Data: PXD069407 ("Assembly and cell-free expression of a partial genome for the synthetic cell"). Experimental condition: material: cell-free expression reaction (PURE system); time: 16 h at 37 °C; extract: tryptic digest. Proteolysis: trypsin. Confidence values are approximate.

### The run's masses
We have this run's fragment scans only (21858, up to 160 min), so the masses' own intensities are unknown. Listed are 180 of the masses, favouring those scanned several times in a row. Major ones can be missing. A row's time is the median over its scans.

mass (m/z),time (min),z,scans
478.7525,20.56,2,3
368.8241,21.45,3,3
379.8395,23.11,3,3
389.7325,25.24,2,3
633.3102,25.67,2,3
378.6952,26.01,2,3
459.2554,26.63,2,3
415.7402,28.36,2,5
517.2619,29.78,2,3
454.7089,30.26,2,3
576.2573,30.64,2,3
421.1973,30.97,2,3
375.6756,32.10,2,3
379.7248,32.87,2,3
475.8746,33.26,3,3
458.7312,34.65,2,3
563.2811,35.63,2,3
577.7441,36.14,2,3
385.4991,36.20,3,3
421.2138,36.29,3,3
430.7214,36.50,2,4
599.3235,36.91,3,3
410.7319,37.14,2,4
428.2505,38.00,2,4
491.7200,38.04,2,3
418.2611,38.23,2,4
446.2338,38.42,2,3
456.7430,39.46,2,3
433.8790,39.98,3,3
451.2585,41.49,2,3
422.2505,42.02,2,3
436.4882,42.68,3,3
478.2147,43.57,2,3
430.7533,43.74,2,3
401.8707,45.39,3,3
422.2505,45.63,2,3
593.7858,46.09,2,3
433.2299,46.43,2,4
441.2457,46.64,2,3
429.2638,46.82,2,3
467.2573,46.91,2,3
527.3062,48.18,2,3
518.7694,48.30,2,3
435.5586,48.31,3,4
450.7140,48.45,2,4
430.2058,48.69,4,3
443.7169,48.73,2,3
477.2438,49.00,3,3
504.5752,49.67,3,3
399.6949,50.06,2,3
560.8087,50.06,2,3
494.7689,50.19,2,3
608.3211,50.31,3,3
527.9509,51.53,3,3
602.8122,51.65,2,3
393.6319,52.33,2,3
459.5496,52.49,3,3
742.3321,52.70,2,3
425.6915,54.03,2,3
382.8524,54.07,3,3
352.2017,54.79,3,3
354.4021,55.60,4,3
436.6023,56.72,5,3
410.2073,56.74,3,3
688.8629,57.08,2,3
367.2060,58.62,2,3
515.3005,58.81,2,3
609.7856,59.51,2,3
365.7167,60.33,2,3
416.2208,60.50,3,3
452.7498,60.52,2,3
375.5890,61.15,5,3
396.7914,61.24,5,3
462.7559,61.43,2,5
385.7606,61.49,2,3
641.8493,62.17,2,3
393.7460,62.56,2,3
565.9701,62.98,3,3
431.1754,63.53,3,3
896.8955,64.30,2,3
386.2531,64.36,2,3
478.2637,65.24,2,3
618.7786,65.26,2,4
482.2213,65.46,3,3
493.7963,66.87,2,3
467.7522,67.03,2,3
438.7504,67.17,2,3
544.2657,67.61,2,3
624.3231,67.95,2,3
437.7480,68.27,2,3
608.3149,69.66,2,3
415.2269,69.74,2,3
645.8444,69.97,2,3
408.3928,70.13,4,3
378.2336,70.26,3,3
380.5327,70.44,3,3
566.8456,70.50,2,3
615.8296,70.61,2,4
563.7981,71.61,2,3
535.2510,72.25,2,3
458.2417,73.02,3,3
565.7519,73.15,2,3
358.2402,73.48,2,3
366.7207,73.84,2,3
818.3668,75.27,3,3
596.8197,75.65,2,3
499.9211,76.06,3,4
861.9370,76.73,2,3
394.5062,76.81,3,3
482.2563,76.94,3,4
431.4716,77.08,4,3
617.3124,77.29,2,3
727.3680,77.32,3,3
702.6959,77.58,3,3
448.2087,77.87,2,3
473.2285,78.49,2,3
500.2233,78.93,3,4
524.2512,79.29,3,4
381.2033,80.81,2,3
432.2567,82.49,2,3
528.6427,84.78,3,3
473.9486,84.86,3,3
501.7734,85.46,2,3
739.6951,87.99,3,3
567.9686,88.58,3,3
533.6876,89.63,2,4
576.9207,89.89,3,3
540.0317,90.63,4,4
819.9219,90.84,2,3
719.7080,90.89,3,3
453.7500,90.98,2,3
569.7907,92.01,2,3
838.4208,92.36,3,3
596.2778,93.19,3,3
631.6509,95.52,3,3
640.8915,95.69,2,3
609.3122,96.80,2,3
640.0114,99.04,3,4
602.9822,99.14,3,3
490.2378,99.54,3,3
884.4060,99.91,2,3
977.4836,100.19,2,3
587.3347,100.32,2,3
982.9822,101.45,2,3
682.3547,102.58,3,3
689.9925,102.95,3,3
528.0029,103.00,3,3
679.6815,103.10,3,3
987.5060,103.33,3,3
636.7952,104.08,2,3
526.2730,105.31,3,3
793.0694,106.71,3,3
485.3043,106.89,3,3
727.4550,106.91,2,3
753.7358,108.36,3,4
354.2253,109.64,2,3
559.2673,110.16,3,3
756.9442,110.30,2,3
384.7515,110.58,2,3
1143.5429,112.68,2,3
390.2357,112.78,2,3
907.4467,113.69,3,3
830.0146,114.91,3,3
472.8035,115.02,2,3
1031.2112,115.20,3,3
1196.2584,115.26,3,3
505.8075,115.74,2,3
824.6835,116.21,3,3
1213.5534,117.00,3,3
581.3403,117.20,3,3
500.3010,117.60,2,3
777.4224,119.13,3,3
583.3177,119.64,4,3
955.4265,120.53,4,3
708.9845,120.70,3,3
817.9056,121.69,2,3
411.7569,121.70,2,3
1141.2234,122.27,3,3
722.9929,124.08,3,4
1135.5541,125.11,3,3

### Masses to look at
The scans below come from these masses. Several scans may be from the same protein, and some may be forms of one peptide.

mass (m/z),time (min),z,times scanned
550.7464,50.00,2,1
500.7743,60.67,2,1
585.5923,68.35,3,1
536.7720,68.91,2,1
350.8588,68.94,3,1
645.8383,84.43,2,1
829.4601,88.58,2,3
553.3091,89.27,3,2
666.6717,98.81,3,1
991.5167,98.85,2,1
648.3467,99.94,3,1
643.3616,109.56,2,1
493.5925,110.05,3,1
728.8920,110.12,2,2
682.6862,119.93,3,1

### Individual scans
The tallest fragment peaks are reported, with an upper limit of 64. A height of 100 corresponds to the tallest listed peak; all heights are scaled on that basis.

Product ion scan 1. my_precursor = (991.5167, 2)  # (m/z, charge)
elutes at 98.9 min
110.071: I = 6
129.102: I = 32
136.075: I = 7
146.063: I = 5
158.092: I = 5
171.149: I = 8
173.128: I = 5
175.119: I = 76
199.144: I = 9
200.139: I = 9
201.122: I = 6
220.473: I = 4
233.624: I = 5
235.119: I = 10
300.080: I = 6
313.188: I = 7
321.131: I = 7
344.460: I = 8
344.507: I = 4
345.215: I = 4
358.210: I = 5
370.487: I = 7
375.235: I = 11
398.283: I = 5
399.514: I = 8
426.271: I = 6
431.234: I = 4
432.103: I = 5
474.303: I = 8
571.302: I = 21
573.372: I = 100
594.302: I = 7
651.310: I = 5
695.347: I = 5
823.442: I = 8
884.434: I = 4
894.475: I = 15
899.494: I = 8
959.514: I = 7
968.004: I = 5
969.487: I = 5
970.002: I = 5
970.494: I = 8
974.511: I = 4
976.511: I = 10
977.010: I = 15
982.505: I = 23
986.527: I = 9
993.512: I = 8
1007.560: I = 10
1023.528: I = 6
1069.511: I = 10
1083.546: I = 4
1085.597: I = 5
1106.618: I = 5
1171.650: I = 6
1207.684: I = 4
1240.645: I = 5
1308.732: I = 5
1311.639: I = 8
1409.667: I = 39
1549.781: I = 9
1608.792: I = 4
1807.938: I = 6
Explained peaks: nothing assigned
Putative peptide: unassigned

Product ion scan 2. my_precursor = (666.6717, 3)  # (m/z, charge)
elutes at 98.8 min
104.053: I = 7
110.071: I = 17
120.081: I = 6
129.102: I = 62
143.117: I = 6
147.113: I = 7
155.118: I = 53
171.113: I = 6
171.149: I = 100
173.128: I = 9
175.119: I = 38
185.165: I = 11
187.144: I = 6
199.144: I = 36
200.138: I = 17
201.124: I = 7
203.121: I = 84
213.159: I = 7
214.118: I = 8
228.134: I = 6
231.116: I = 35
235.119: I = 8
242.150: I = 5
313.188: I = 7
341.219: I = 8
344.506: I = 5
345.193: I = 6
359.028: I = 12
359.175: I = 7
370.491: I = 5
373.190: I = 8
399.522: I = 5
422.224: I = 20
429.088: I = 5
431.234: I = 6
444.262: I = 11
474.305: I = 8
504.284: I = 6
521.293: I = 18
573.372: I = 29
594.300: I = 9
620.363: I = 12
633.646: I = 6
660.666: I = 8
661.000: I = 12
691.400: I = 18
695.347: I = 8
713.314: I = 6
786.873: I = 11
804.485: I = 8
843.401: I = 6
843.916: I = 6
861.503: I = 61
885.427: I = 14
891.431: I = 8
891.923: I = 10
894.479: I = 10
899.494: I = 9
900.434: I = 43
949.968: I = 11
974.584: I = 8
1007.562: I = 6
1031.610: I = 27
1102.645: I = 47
Explained peaks: y1 (175.12) | y4 (474.31) | y5 (573.37) | y14^2 (786.87) | y16^2 (900.43) | y17^2 (949.97) | y17^3 (633.65) | b2 (199.14) | b3 (313.19) | y16-H2O^2 (891.43) | y16-NH3^2 (891.92) | a2 (171.15) | precursor-H2O^3 (660.67) | precursor-NH3^3 (661.00)
Putative peptide: VVNIASYQVSPNDVVSIR with a calcium ion in place of two protons (+37.947 Da) (unlocalised)
Reliability: low

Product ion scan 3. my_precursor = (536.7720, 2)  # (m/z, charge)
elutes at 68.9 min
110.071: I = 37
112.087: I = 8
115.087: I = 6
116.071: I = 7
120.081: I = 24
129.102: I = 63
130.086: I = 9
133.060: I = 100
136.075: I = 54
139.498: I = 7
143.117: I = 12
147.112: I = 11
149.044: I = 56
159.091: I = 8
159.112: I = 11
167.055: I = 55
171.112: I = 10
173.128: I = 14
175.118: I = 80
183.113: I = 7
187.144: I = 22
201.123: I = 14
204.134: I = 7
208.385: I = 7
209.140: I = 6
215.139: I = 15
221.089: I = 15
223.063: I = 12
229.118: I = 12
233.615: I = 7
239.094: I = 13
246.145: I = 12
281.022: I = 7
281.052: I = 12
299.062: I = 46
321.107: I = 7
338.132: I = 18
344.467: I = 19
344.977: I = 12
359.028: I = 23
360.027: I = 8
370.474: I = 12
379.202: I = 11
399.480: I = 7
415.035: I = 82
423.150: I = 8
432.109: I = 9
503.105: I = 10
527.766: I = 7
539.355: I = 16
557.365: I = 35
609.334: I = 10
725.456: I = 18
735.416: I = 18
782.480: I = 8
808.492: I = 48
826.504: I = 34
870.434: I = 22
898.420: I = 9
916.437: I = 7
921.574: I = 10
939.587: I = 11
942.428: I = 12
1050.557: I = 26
Explained peaks: nothing assigned
Putative peptide: no peptide assigned

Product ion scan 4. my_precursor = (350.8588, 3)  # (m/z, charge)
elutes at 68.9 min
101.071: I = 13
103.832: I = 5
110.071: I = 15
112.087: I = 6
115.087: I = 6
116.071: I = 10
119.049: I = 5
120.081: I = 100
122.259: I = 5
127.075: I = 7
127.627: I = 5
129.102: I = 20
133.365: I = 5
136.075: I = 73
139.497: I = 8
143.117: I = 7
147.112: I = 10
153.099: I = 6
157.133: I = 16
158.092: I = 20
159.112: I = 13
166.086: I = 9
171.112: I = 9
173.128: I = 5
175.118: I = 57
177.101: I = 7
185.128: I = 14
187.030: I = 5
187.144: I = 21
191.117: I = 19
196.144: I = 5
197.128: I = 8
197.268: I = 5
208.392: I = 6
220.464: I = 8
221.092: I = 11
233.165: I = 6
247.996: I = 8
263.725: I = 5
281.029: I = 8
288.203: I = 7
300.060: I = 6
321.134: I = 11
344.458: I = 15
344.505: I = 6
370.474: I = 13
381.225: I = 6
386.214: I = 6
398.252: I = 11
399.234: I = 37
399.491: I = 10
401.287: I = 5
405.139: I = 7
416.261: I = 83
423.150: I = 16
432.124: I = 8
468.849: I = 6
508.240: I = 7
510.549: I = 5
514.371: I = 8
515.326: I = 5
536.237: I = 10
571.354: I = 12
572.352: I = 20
Explained peaks: y1 (175.12) | y2 (288.20) | y3 (416.26) | y4 (515.33) | y5 (572.35) | b5 (536.24) | y1-NH3 (158.09) | y3-H2O (398.25) | y3-NH3 (399.23) | a2 (173.13) | a5 (508.24) | int. SDYG (423.15) | imm(Q) (101.07) | imm(R-NH3) (112.09) | imm(Y) (136.08)
Putative peptide: LSDYGVQLR
Reliability: high

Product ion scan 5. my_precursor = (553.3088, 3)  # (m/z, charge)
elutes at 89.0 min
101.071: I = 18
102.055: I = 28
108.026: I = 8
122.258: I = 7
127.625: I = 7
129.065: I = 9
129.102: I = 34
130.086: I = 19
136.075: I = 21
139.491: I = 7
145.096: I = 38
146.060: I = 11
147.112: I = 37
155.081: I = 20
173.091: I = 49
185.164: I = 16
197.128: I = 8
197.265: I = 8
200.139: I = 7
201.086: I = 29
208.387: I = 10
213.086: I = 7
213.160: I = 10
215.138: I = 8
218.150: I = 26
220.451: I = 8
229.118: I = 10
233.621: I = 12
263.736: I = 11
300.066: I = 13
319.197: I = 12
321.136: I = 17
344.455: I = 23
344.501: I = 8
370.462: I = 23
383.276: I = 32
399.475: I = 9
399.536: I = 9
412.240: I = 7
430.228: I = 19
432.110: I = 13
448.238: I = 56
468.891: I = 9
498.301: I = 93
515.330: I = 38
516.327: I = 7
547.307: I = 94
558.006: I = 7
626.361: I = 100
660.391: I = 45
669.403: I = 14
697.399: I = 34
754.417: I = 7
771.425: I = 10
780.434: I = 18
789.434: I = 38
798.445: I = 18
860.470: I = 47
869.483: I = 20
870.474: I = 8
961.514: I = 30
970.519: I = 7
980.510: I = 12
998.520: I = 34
Explained peaks: y1 (147.11) | y4 (448.24) | y7 (789.43) | b2 (213.16) | b4 (498.30) | b8 (869.48) | y1-H2O (129.10) | y1-NH3 (130.09) | y4-H2O (430.23) | y7-H2O (771.43) | a2 (185.16) | precursor-H2O^3 (547.31) | imm(E) (102.06)
Putative peptide: VLERSNAVDLIVSDK
Reliability: medium
Lower-ranked matches: VLERSNVADLIVSDK (very low)

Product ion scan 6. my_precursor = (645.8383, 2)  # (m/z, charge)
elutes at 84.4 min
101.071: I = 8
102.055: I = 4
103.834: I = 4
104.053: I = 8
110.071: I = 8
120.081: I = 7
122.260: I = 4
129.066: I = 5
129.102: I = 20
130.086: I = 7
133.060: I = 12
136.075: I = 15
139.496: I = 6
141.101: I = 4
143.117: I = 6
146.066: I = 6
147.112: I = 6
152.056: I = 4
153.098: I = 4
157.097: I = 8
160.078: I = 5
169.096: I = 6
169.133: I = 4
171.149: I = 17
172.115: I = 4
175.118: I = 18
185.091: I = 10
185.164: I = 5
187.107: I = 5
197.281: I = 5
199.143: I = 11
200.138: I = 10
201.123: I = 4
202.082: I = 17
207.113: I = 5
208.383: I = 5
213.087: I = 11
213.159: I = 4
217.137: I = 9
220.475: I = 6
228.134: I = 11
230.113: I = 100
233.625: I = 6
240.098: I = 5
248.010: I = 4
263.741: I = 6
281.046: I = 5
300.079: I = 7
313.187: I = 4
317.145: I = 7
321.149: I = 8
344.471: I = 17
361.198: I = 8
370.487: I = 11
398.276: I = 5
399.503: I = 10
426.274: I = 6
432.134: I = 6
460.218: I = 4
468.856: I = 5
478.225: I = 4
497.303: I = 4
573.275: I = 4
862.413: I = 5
Explained peaks: y1 (133.06) | y2 (230.11) | y3 (317.15) | b2 (199.14) | b3 (313.19) | b4 (426.27) | b5 (497.30) | y2-NH3 (213.09) | a2 (171.15) | a4 (398.28) | int. SYQV (478.23) | imm(Q) (101.07) | imm(Y) (136.08)
Putative peptide: VVNIASYQVSPN
Reliability: high

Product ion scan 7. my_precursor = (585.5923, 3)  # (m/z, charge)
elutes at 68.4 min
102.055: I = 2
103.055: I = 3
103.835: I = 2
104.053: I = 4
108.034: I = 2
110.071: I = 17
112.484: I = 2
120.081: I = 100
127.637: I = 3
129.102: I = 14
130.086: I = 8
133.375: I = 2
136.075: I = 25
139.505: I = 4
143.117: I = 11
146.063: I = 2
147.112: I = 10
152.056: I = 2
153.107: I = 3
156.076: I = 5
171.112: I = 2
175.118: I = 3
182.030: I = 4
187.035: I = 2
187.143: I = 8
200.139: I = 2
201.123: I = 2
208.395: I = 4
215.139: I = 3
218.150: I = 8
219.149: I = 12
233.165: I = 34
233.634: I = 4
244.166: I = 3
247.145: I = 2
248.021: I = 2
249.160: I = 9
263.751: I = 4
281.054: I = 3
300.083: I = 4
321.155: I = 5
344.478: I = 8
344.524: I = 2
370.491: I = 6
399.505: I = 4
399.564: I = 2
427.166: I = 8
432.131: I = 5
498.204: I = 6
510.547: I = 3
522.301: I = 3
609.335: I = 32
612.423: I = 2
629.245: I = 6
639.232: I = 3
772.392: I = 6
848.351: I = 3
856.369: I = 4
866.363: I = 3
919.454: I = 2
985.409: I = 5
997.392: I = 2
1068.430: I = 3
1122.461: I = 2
Explained peaks: nothing assigned
Putative peptide: unidentified

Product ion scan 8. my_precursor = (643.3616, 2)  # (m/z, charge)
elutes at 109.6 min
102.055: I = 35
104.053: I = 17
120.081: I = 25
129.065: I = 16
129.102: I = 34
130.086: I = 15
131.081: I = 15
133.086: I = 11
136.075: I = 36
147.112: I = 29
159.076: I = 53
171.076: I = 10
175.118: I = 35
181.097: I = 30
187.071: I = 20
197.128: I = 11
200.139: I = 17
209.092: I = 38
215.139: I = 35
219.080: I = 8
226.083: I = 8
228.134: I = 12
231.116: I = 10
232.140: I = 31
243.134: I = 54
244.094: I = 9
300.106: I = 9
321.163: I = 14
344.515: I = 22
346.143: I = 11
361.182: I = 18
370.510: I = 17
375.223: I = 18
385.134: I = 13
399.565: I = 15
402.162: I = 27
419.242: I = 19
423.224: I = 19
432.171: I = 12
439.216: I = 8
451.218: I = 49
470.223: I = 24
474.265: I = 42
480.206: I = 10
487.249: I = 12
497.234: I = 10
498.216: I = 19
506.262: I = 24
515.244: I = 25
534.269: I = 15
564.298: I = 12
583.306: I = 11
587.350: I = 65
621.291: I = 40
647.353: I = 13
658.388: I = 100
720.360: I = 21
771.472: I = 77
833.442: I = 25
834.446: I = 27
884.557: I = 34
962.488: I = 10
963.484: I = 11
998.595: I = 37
Explained peaks: y1 (175.12) | y2 (232.14) | y3 (361.18) | y4 (474.27) | y5 (587.35) | y6 (658.39) | y7 (771.47) | y8 (884.56) | y9 (998.60) | b2 (159.08) | b4 (402.16) | b5 (515.24) | b4-NH3 (385.13) | b5-H2O (497.23) | b5-NH3 (498.22) | a2 (131.08) | a5 (487.25) | imm(E) (102.06)
Putative peptide: TGENLLALLEGR
Reliability: high

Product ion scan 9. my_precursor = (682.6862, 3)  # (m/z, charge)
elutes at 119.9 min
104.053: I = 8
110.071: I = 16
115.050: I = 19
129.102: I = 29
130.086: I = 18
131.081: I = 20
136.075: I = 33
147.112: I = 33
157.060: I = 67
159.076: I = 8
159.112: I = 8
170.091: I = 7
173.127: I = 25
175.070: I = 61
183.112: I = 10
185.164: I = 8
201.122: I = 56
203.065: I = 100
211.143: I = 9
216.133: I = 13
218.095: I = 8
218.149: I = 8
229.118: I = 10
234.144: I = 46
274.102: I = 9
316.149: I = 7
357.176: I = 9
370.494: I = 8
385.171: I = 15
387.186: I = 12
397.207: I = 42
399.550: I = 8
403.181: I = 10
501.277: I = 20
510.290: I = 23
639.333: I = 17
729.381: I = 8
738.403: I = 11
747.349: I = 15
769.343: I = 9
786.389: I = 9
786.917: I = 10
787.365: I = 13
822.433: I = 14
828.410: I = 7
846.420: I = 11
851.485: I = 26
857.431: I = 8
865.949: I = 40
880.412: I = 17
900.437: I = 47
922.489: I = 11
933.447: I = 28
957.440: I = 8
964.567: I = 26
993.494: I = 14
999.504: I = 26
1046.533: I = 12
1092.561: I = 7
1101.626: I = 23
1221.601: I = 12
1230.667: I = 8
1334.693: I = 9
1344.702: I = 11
Explained peaks: y1 (147.11) | y2 (234.14) | y3 (397.21) | y4 (510.29) | y5 (639.33) | y6 (738.40) | y7 (851.49) | y8 (964.57) | y9 (1101.63) | y10 (1230.67) | y11 (1344.70) | y13^2 (786.92) | y14^2 (822.43) | y15^2 (865.95) | y16^2 (922.49) | b2 (203.07) | b3 (316.15) | b4 (403.18) | y1-H2O (129.10) | y1-NH3 (130.09) | y2-H2O (216.13) | y15-NH3^2 (857.43) | b4-H2O (385.17) | a2 (175.07) | int. SA-CO (131.08) | int. SA (159.08) | int. LS-CO (173.13) | int. LS-H2O (183.11) | int. LS (201.12) | int. DL (229.12) | int. SAD (274.10) | int. INE (357.18) | int. DLSA (387.19) | imm(H) (110.07) | imm(Y) (136.08)
Putative peptide: SDLSADINEHLIVELYSK
Reliability: high

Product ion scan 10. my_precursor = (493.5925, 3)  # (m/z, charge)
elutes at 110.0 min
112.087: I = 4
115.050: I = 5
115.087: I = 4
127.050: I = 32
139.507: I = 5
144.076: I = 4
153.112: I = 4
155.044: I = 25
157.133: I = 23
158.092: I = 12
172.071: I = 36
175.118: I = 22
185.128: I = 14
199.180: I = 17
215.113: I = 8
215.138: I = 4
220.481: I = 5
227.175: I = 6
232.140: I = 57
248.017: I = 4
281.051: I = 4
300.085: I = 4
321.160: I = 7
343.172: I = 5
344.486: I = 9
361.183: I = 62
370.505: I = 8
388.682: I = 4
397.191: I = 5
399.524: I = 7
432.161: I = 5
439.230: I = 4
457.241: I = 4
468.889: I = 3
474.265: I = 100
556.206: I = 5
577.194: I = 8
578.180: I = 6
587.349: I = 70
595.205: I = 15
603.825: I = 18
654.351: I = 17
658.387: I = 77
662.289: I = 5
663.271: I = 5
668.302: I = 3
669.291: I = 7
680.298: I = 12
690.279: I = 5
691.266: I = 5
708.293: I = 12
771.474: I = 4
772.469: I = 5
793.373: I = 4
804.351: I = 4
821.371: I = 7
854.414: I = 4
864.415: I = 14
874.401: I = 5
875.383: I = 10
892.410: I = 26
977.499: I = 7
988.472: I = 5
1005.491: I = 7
Against scan 8, this peptide measures about 193.05 Da heavier. The peaks in common include scan 8's y1, y2, y3, y4, y5, y6 and y7. Moved by the same mass: that scan's b4 to 595.21 (b6 here), b5 to 708.29 (b7 here).
Explained peaks: y1 (175.12) | y2 (232.14) | y3 (361.18) | y4 (474.27) | y5 (587.35) | y6 (658.39) | y7 (771.47) | y11^2 (603.83) | y12^2 (654.35) | b2 (172.07) | b6 (595.21) | b7 (708.29) | b8 (821.37) | b9 (892.41) | b10 (1005.49) | y1-NH3 (158.09) | y2-NH3 (215.11) | y3-H2O (343.17) | y4-NH3 (457.24) | b2-NH3 (155.04) | b6-H2O (577.19) | b6-NH3 (578.18) | b7-H2O (690.28) | b7-NH3 (691.27) | b8-NH3 (804.35) | b9-H2O (874.40) | b9-NH3 (875.38) | b10-NH3 (988.47) | a2 (144.08) | a7 (680.30) | a8 (793.37) | a9 (864.42) | a10 (977.50) | int. LA-CO (157.13) | int. LA (185.13) | int. LL-CO (199.18) | int. LL (227.18) | imm(R-NH3) (112.09)
Putative peptide: GNTGENLLALLEGR + a sodium ion in place of a proton (+21.982 Da) (site open)
Reliability: fairly high

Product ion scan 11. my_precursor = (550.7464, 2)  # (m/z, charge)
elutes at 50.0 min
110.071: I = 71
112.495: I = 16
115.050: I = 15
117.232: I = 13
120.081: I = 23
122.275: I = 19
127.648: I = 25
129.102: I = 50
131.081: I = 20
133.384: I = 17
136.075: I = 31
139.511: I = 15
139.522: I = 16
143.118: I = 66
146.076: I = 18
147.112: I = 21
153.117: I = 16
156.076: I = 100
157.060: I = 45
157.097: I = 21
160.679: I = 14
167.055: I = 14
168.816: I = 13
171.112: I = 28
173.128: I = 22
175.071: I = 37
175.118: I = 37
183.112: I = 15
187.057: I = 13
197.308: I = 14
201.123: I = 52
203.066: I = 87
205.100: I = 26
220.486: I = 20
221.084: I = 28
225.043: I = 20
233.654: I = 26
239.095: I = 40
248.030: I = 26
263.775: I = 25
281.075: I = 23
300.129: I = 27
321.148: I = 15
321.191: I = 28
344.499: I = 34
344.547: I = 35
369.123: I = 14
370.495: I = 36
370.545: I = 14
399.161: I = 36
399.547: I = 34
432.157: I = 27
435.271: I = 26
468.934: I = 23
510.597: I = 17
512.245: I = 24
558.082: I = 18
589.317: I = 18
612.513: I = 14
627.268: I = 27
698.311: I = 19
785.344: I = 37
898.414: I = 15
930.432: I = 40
Explained peaks: y1 (156.08) | y3 (399.16) | y4 (512.25) | y5 (627.27) | y6 (698.31) | y7 (785.34) | y8 (898.41) | b2 (203.07) | a2 (175.07) | imm(H) (110.07)
Putative peptide: SDLSADINEH
Reliability: high

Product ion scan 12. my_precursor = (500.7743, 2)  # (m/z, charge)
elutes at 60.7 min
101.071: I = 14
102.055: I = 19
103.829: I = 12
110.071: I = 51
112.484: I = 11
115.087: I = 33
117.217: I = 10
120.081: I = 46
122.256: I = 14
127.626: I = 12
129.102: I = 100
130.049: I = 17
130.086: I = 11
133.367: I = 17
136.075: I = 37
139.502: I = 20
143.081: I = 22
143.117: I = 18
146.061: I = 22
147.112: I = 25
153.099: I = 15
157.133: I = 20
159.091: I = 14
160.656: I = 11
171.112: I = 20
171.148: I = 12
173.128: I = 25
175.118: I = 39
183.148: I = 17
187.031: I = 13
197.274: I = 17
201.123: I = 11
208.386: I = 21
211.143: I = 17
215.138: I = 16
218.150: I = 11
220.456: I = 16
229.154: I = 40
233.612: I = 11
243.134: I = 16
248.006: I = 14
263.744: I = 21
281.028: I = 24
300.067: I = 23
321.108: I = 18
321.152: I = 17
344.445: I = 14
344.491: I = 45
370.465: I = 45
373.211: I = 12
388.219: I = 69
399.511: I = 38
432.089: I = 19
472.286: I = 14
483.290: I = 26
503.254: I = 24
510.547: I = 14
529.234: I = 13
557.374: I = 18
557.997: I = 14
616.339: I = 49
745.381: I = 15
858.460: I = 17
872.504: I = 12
Explained peaks: y1 (175.12) | y4 (503.25) | y5 (616.34) | y6 (745.38) | y7 (858.46) | b2 (143.08) | a2 (115.09) | imm(Q) (101.07) | imm(E) (102.06)
Putative peptide: AALELAEQR
Reliability: fairly high

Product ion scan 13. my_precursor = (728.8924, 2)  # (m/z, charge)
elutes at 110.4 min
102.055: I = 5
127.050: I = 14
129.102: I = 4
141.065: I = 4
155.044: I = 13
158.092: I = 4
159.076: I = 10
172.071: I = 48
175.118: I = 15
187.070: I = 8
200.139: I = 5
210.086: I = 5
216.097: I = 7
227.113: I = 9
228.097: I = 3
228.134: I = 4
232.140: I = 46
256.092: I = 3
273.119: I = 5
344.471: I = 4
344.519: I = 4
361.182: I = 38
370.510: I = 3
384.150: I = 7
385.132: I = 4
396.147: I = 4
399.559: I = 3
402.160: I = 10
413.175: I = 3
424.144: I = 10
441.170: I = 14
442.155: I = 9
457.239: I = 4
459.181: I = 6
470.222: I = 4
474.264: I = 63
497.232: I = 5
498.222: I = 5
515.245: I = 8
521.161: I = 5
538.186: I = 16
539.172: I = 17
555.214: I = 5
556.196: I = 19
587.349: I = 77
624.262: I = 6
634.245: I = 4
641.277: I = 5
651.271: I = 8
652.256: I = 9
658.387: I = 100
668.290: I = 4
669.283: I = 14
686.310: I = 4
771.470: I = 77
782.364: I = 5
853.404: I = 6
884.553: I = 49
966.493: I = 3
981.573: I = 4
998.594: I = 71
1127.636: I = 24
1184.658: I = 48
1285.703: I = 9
Against scan 10, the neutral mass is about 21.99 Da lighter. The peaks in common include scan 10's b2, y1, y2, y3, y4, y5, y6 and y7. Shifted by that mass: scan 10's b7 to 686.31.
Explained peaks: y1 (175.12) | y2 (232.14) | y3 (361.18) | y4 (474.26) | y5 (587.35) | y6 (658.39) | y7 (771.47) | y8 (884.55) | y9 (998.59) | y10 (1127.64) | y11 (1184.66) | y12 (1285.70) | b2 (172.07) | b3 (273.12) | b5 (459.18) | b7 (686.31) | y1-NH3 (158.09) | y4-NH3 (457.24) | y9-NH3 (981.57) | b2-NH3 (155.04) | b3-NH3 (256.09) | b5-H2O (441.17) | b5-NH3 (442.16) | b6-H2O (555.21) | b6-NH3 (556.20) | b7-NH3 (669.28) | b8-NH3 (782.36) | b9-NH3 (853.40) | b10-NH3 (966.49) | int. TG-H2O (141.07) | int. TG (159.08) | int. GE (187.07) | int. NL-CO (200.14) | int. NT (216.10) | int. NL (228.13) | int. NTGE (402.16) | imm(E) (102.06)
Putative peptide: GNTGENLLALLEGR
Reliability: high

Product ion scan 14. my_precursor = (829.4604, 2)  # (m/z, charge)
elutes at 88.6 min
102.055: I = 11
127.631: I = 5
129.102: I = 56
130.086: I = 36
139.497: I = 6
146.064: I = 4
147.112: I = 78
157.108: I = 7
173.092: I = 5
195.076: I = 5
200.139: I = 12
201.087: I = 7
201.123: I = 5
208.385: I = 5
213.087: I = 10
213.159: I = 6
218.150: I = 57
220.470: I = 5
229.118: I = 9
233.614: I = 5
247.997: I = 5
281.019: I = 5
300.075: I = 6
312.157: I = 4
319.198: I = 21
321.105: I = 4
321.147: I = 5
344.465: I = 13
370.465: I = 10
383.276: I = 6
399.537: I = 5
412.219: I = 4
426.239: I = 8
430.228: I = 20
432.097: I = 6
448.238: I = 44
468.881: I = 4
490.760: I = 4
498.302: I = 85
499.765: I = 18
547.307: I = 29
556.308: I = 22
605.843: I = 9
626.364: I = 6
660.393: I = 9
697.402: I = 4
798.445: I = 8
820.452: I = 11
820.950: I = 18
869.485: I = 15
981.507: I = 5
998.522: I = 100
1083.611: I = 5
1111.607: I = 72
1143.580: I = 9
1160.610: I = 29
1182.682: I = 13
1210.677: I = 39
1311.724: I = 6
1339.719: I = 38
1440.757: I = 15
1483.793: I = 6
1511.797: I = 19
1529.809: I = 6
Explained peaks: y1 (147.11) | y4 (448.24) | y11 (1160.61) | b2 (213.16) | b4 (498.30) | b8 (869.49) | b11 (1210.68) | b11^2 (605.84) | b14 (1511.80) | y1-H2O (129.10) | y1-NH3 (130.09) | y4-H2O (430.23) | y11-NH3 (1143.58) | b8-H2O^2 (426.24) | a11 (1182.68) | precursor-H2O^2 (820.45) | precursor-NH3^2 (820.95) | imm(E) (102.06)
Putative peptide: VLERSNAVDLIVSDK
Reliability: fairly high

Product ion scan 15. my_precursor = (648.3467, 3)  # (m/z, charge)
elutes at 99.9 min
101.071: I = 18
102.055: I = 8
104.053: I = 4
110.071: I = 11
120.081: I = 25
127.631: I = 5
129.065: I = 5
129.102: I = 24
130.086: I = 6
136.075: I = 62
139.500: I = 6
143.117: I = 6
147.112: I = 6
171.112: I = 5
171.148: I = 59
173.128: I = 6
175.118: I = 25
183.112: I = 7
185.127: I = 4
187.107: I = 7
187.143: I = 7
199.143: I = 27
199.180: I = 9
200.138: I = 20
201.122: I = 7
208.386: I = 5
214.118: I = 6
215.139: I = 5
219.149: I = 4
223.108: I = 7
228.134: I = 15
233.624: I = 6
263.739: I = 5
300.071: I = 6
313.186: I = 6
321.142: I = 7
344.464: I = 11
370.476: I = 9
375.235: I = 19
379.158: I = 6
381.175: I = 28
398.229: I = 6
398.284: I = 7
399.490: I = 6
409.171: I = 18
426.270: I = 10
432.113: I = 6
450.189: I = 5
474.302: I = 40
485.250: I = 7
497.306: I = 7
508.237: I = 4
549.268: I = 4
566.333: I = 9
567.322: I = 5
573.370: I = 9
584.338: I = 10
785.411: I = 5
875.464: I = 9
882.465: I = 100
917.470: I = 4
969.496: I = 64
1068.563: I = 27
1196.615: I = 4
Compared with scan 6, this peptide measures about 652.36 Da heavier. Shared peaks include scan 6's b2, b3, b4 and b5. Moved by the same mass: scan 6's y1 to 785.41 (y7 here), y2 to 882.47 (y8 here), y3 to 969.50 (y9 here).
Explained peaks: y1 (175.12) | y3 (375.24) | y4 (474.30) | y5 (573.37) | y7 (785.41) | y8 (882.47) | y9 (969.50) | y9^2 (485.25) | y10 (1068.56) | y11 (1196.62) | b2 (199.14) | b3 (313.19) | b4 (426.27) | b5 (497.31) | b6 (584.34) | b8 (875.46) | b6-H2O (566.33) | a2 (171.15) | int. SI-CO (173.13) | int. SI-H2O (183.11) | int. IA (185.13) | int. VS (187.11) | int. NI-CO (200.14) | int. SI (201.12) | int. VN (214.12) | int. NI (228.13) | int. SYQ (379.16) | int. VSPN[Ammonia-loss] (381.18) | int. PN[Ammonia-loss]DV (409.17) | int. PN[Ammonia-loss]DVV (508.24) | imm(Q) (101.07) | imm(Y) (136.08)
Putative peptide: VVNIASYQVSPN[Ammonia-loss]DVVSIR
Reliability: medium

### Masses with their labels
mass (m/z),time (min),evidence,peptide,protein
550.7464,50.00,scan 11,SDLSADINEH,rpsD
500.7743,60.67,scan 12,AALELAEQR,rpsD
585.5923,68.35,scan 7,unassigned,-
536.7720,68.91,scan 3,unassigned,-
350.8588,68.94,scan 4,LSDYGVQLR,rpsD
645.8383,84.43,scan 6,VVNIASYQVSPN,rpsD
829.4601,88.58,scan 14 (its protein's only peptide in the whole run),VLERSNAVDLIVSDK,nadB (rests on one peptide)
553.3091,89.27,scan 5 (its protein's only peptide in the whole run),VLERSNAVDLIVSDK (uncertain),"nadB, if the peptide is right (rests on one peptide)"
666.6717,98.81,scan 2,"VVNIASYQVSPNDVVSIR, carrying a calcium ion in place of two protons (+37.947 Da) at an undetermined site (only a guess)","rpsD, if the peptide is right"
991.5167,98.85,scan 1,unassigned,-
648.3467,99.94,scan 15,VVNIASYQVSPN[Ammonia-loss]DVVSIR (uncertain),"rpsD, if the peptide is right"
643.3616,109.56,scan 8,TGENLLALLEGR,rpsD
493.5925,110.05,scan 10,GNTGENLLALLEGR with a sodium ion in place of a proton (+21.982 Da) (unlocalised),rpsD
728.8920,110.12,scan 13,GNTGENLLALLEGR,rpsD
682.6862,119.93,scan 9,SDLSADINEHLIVELYSK,rpsD

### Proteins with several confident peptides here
- Scans 4, 6, 8, 9, 10, 11, 12 and 13: 7 peptides of Small ribosomal subunit protein uS4 (rpsD, P0A7W0, Escherichia coli). These scans cover residues 48-56, 84-97, 129-140, 157-165 and 189-206 of its 206 residues. Scans 2 and 15 may belong here too.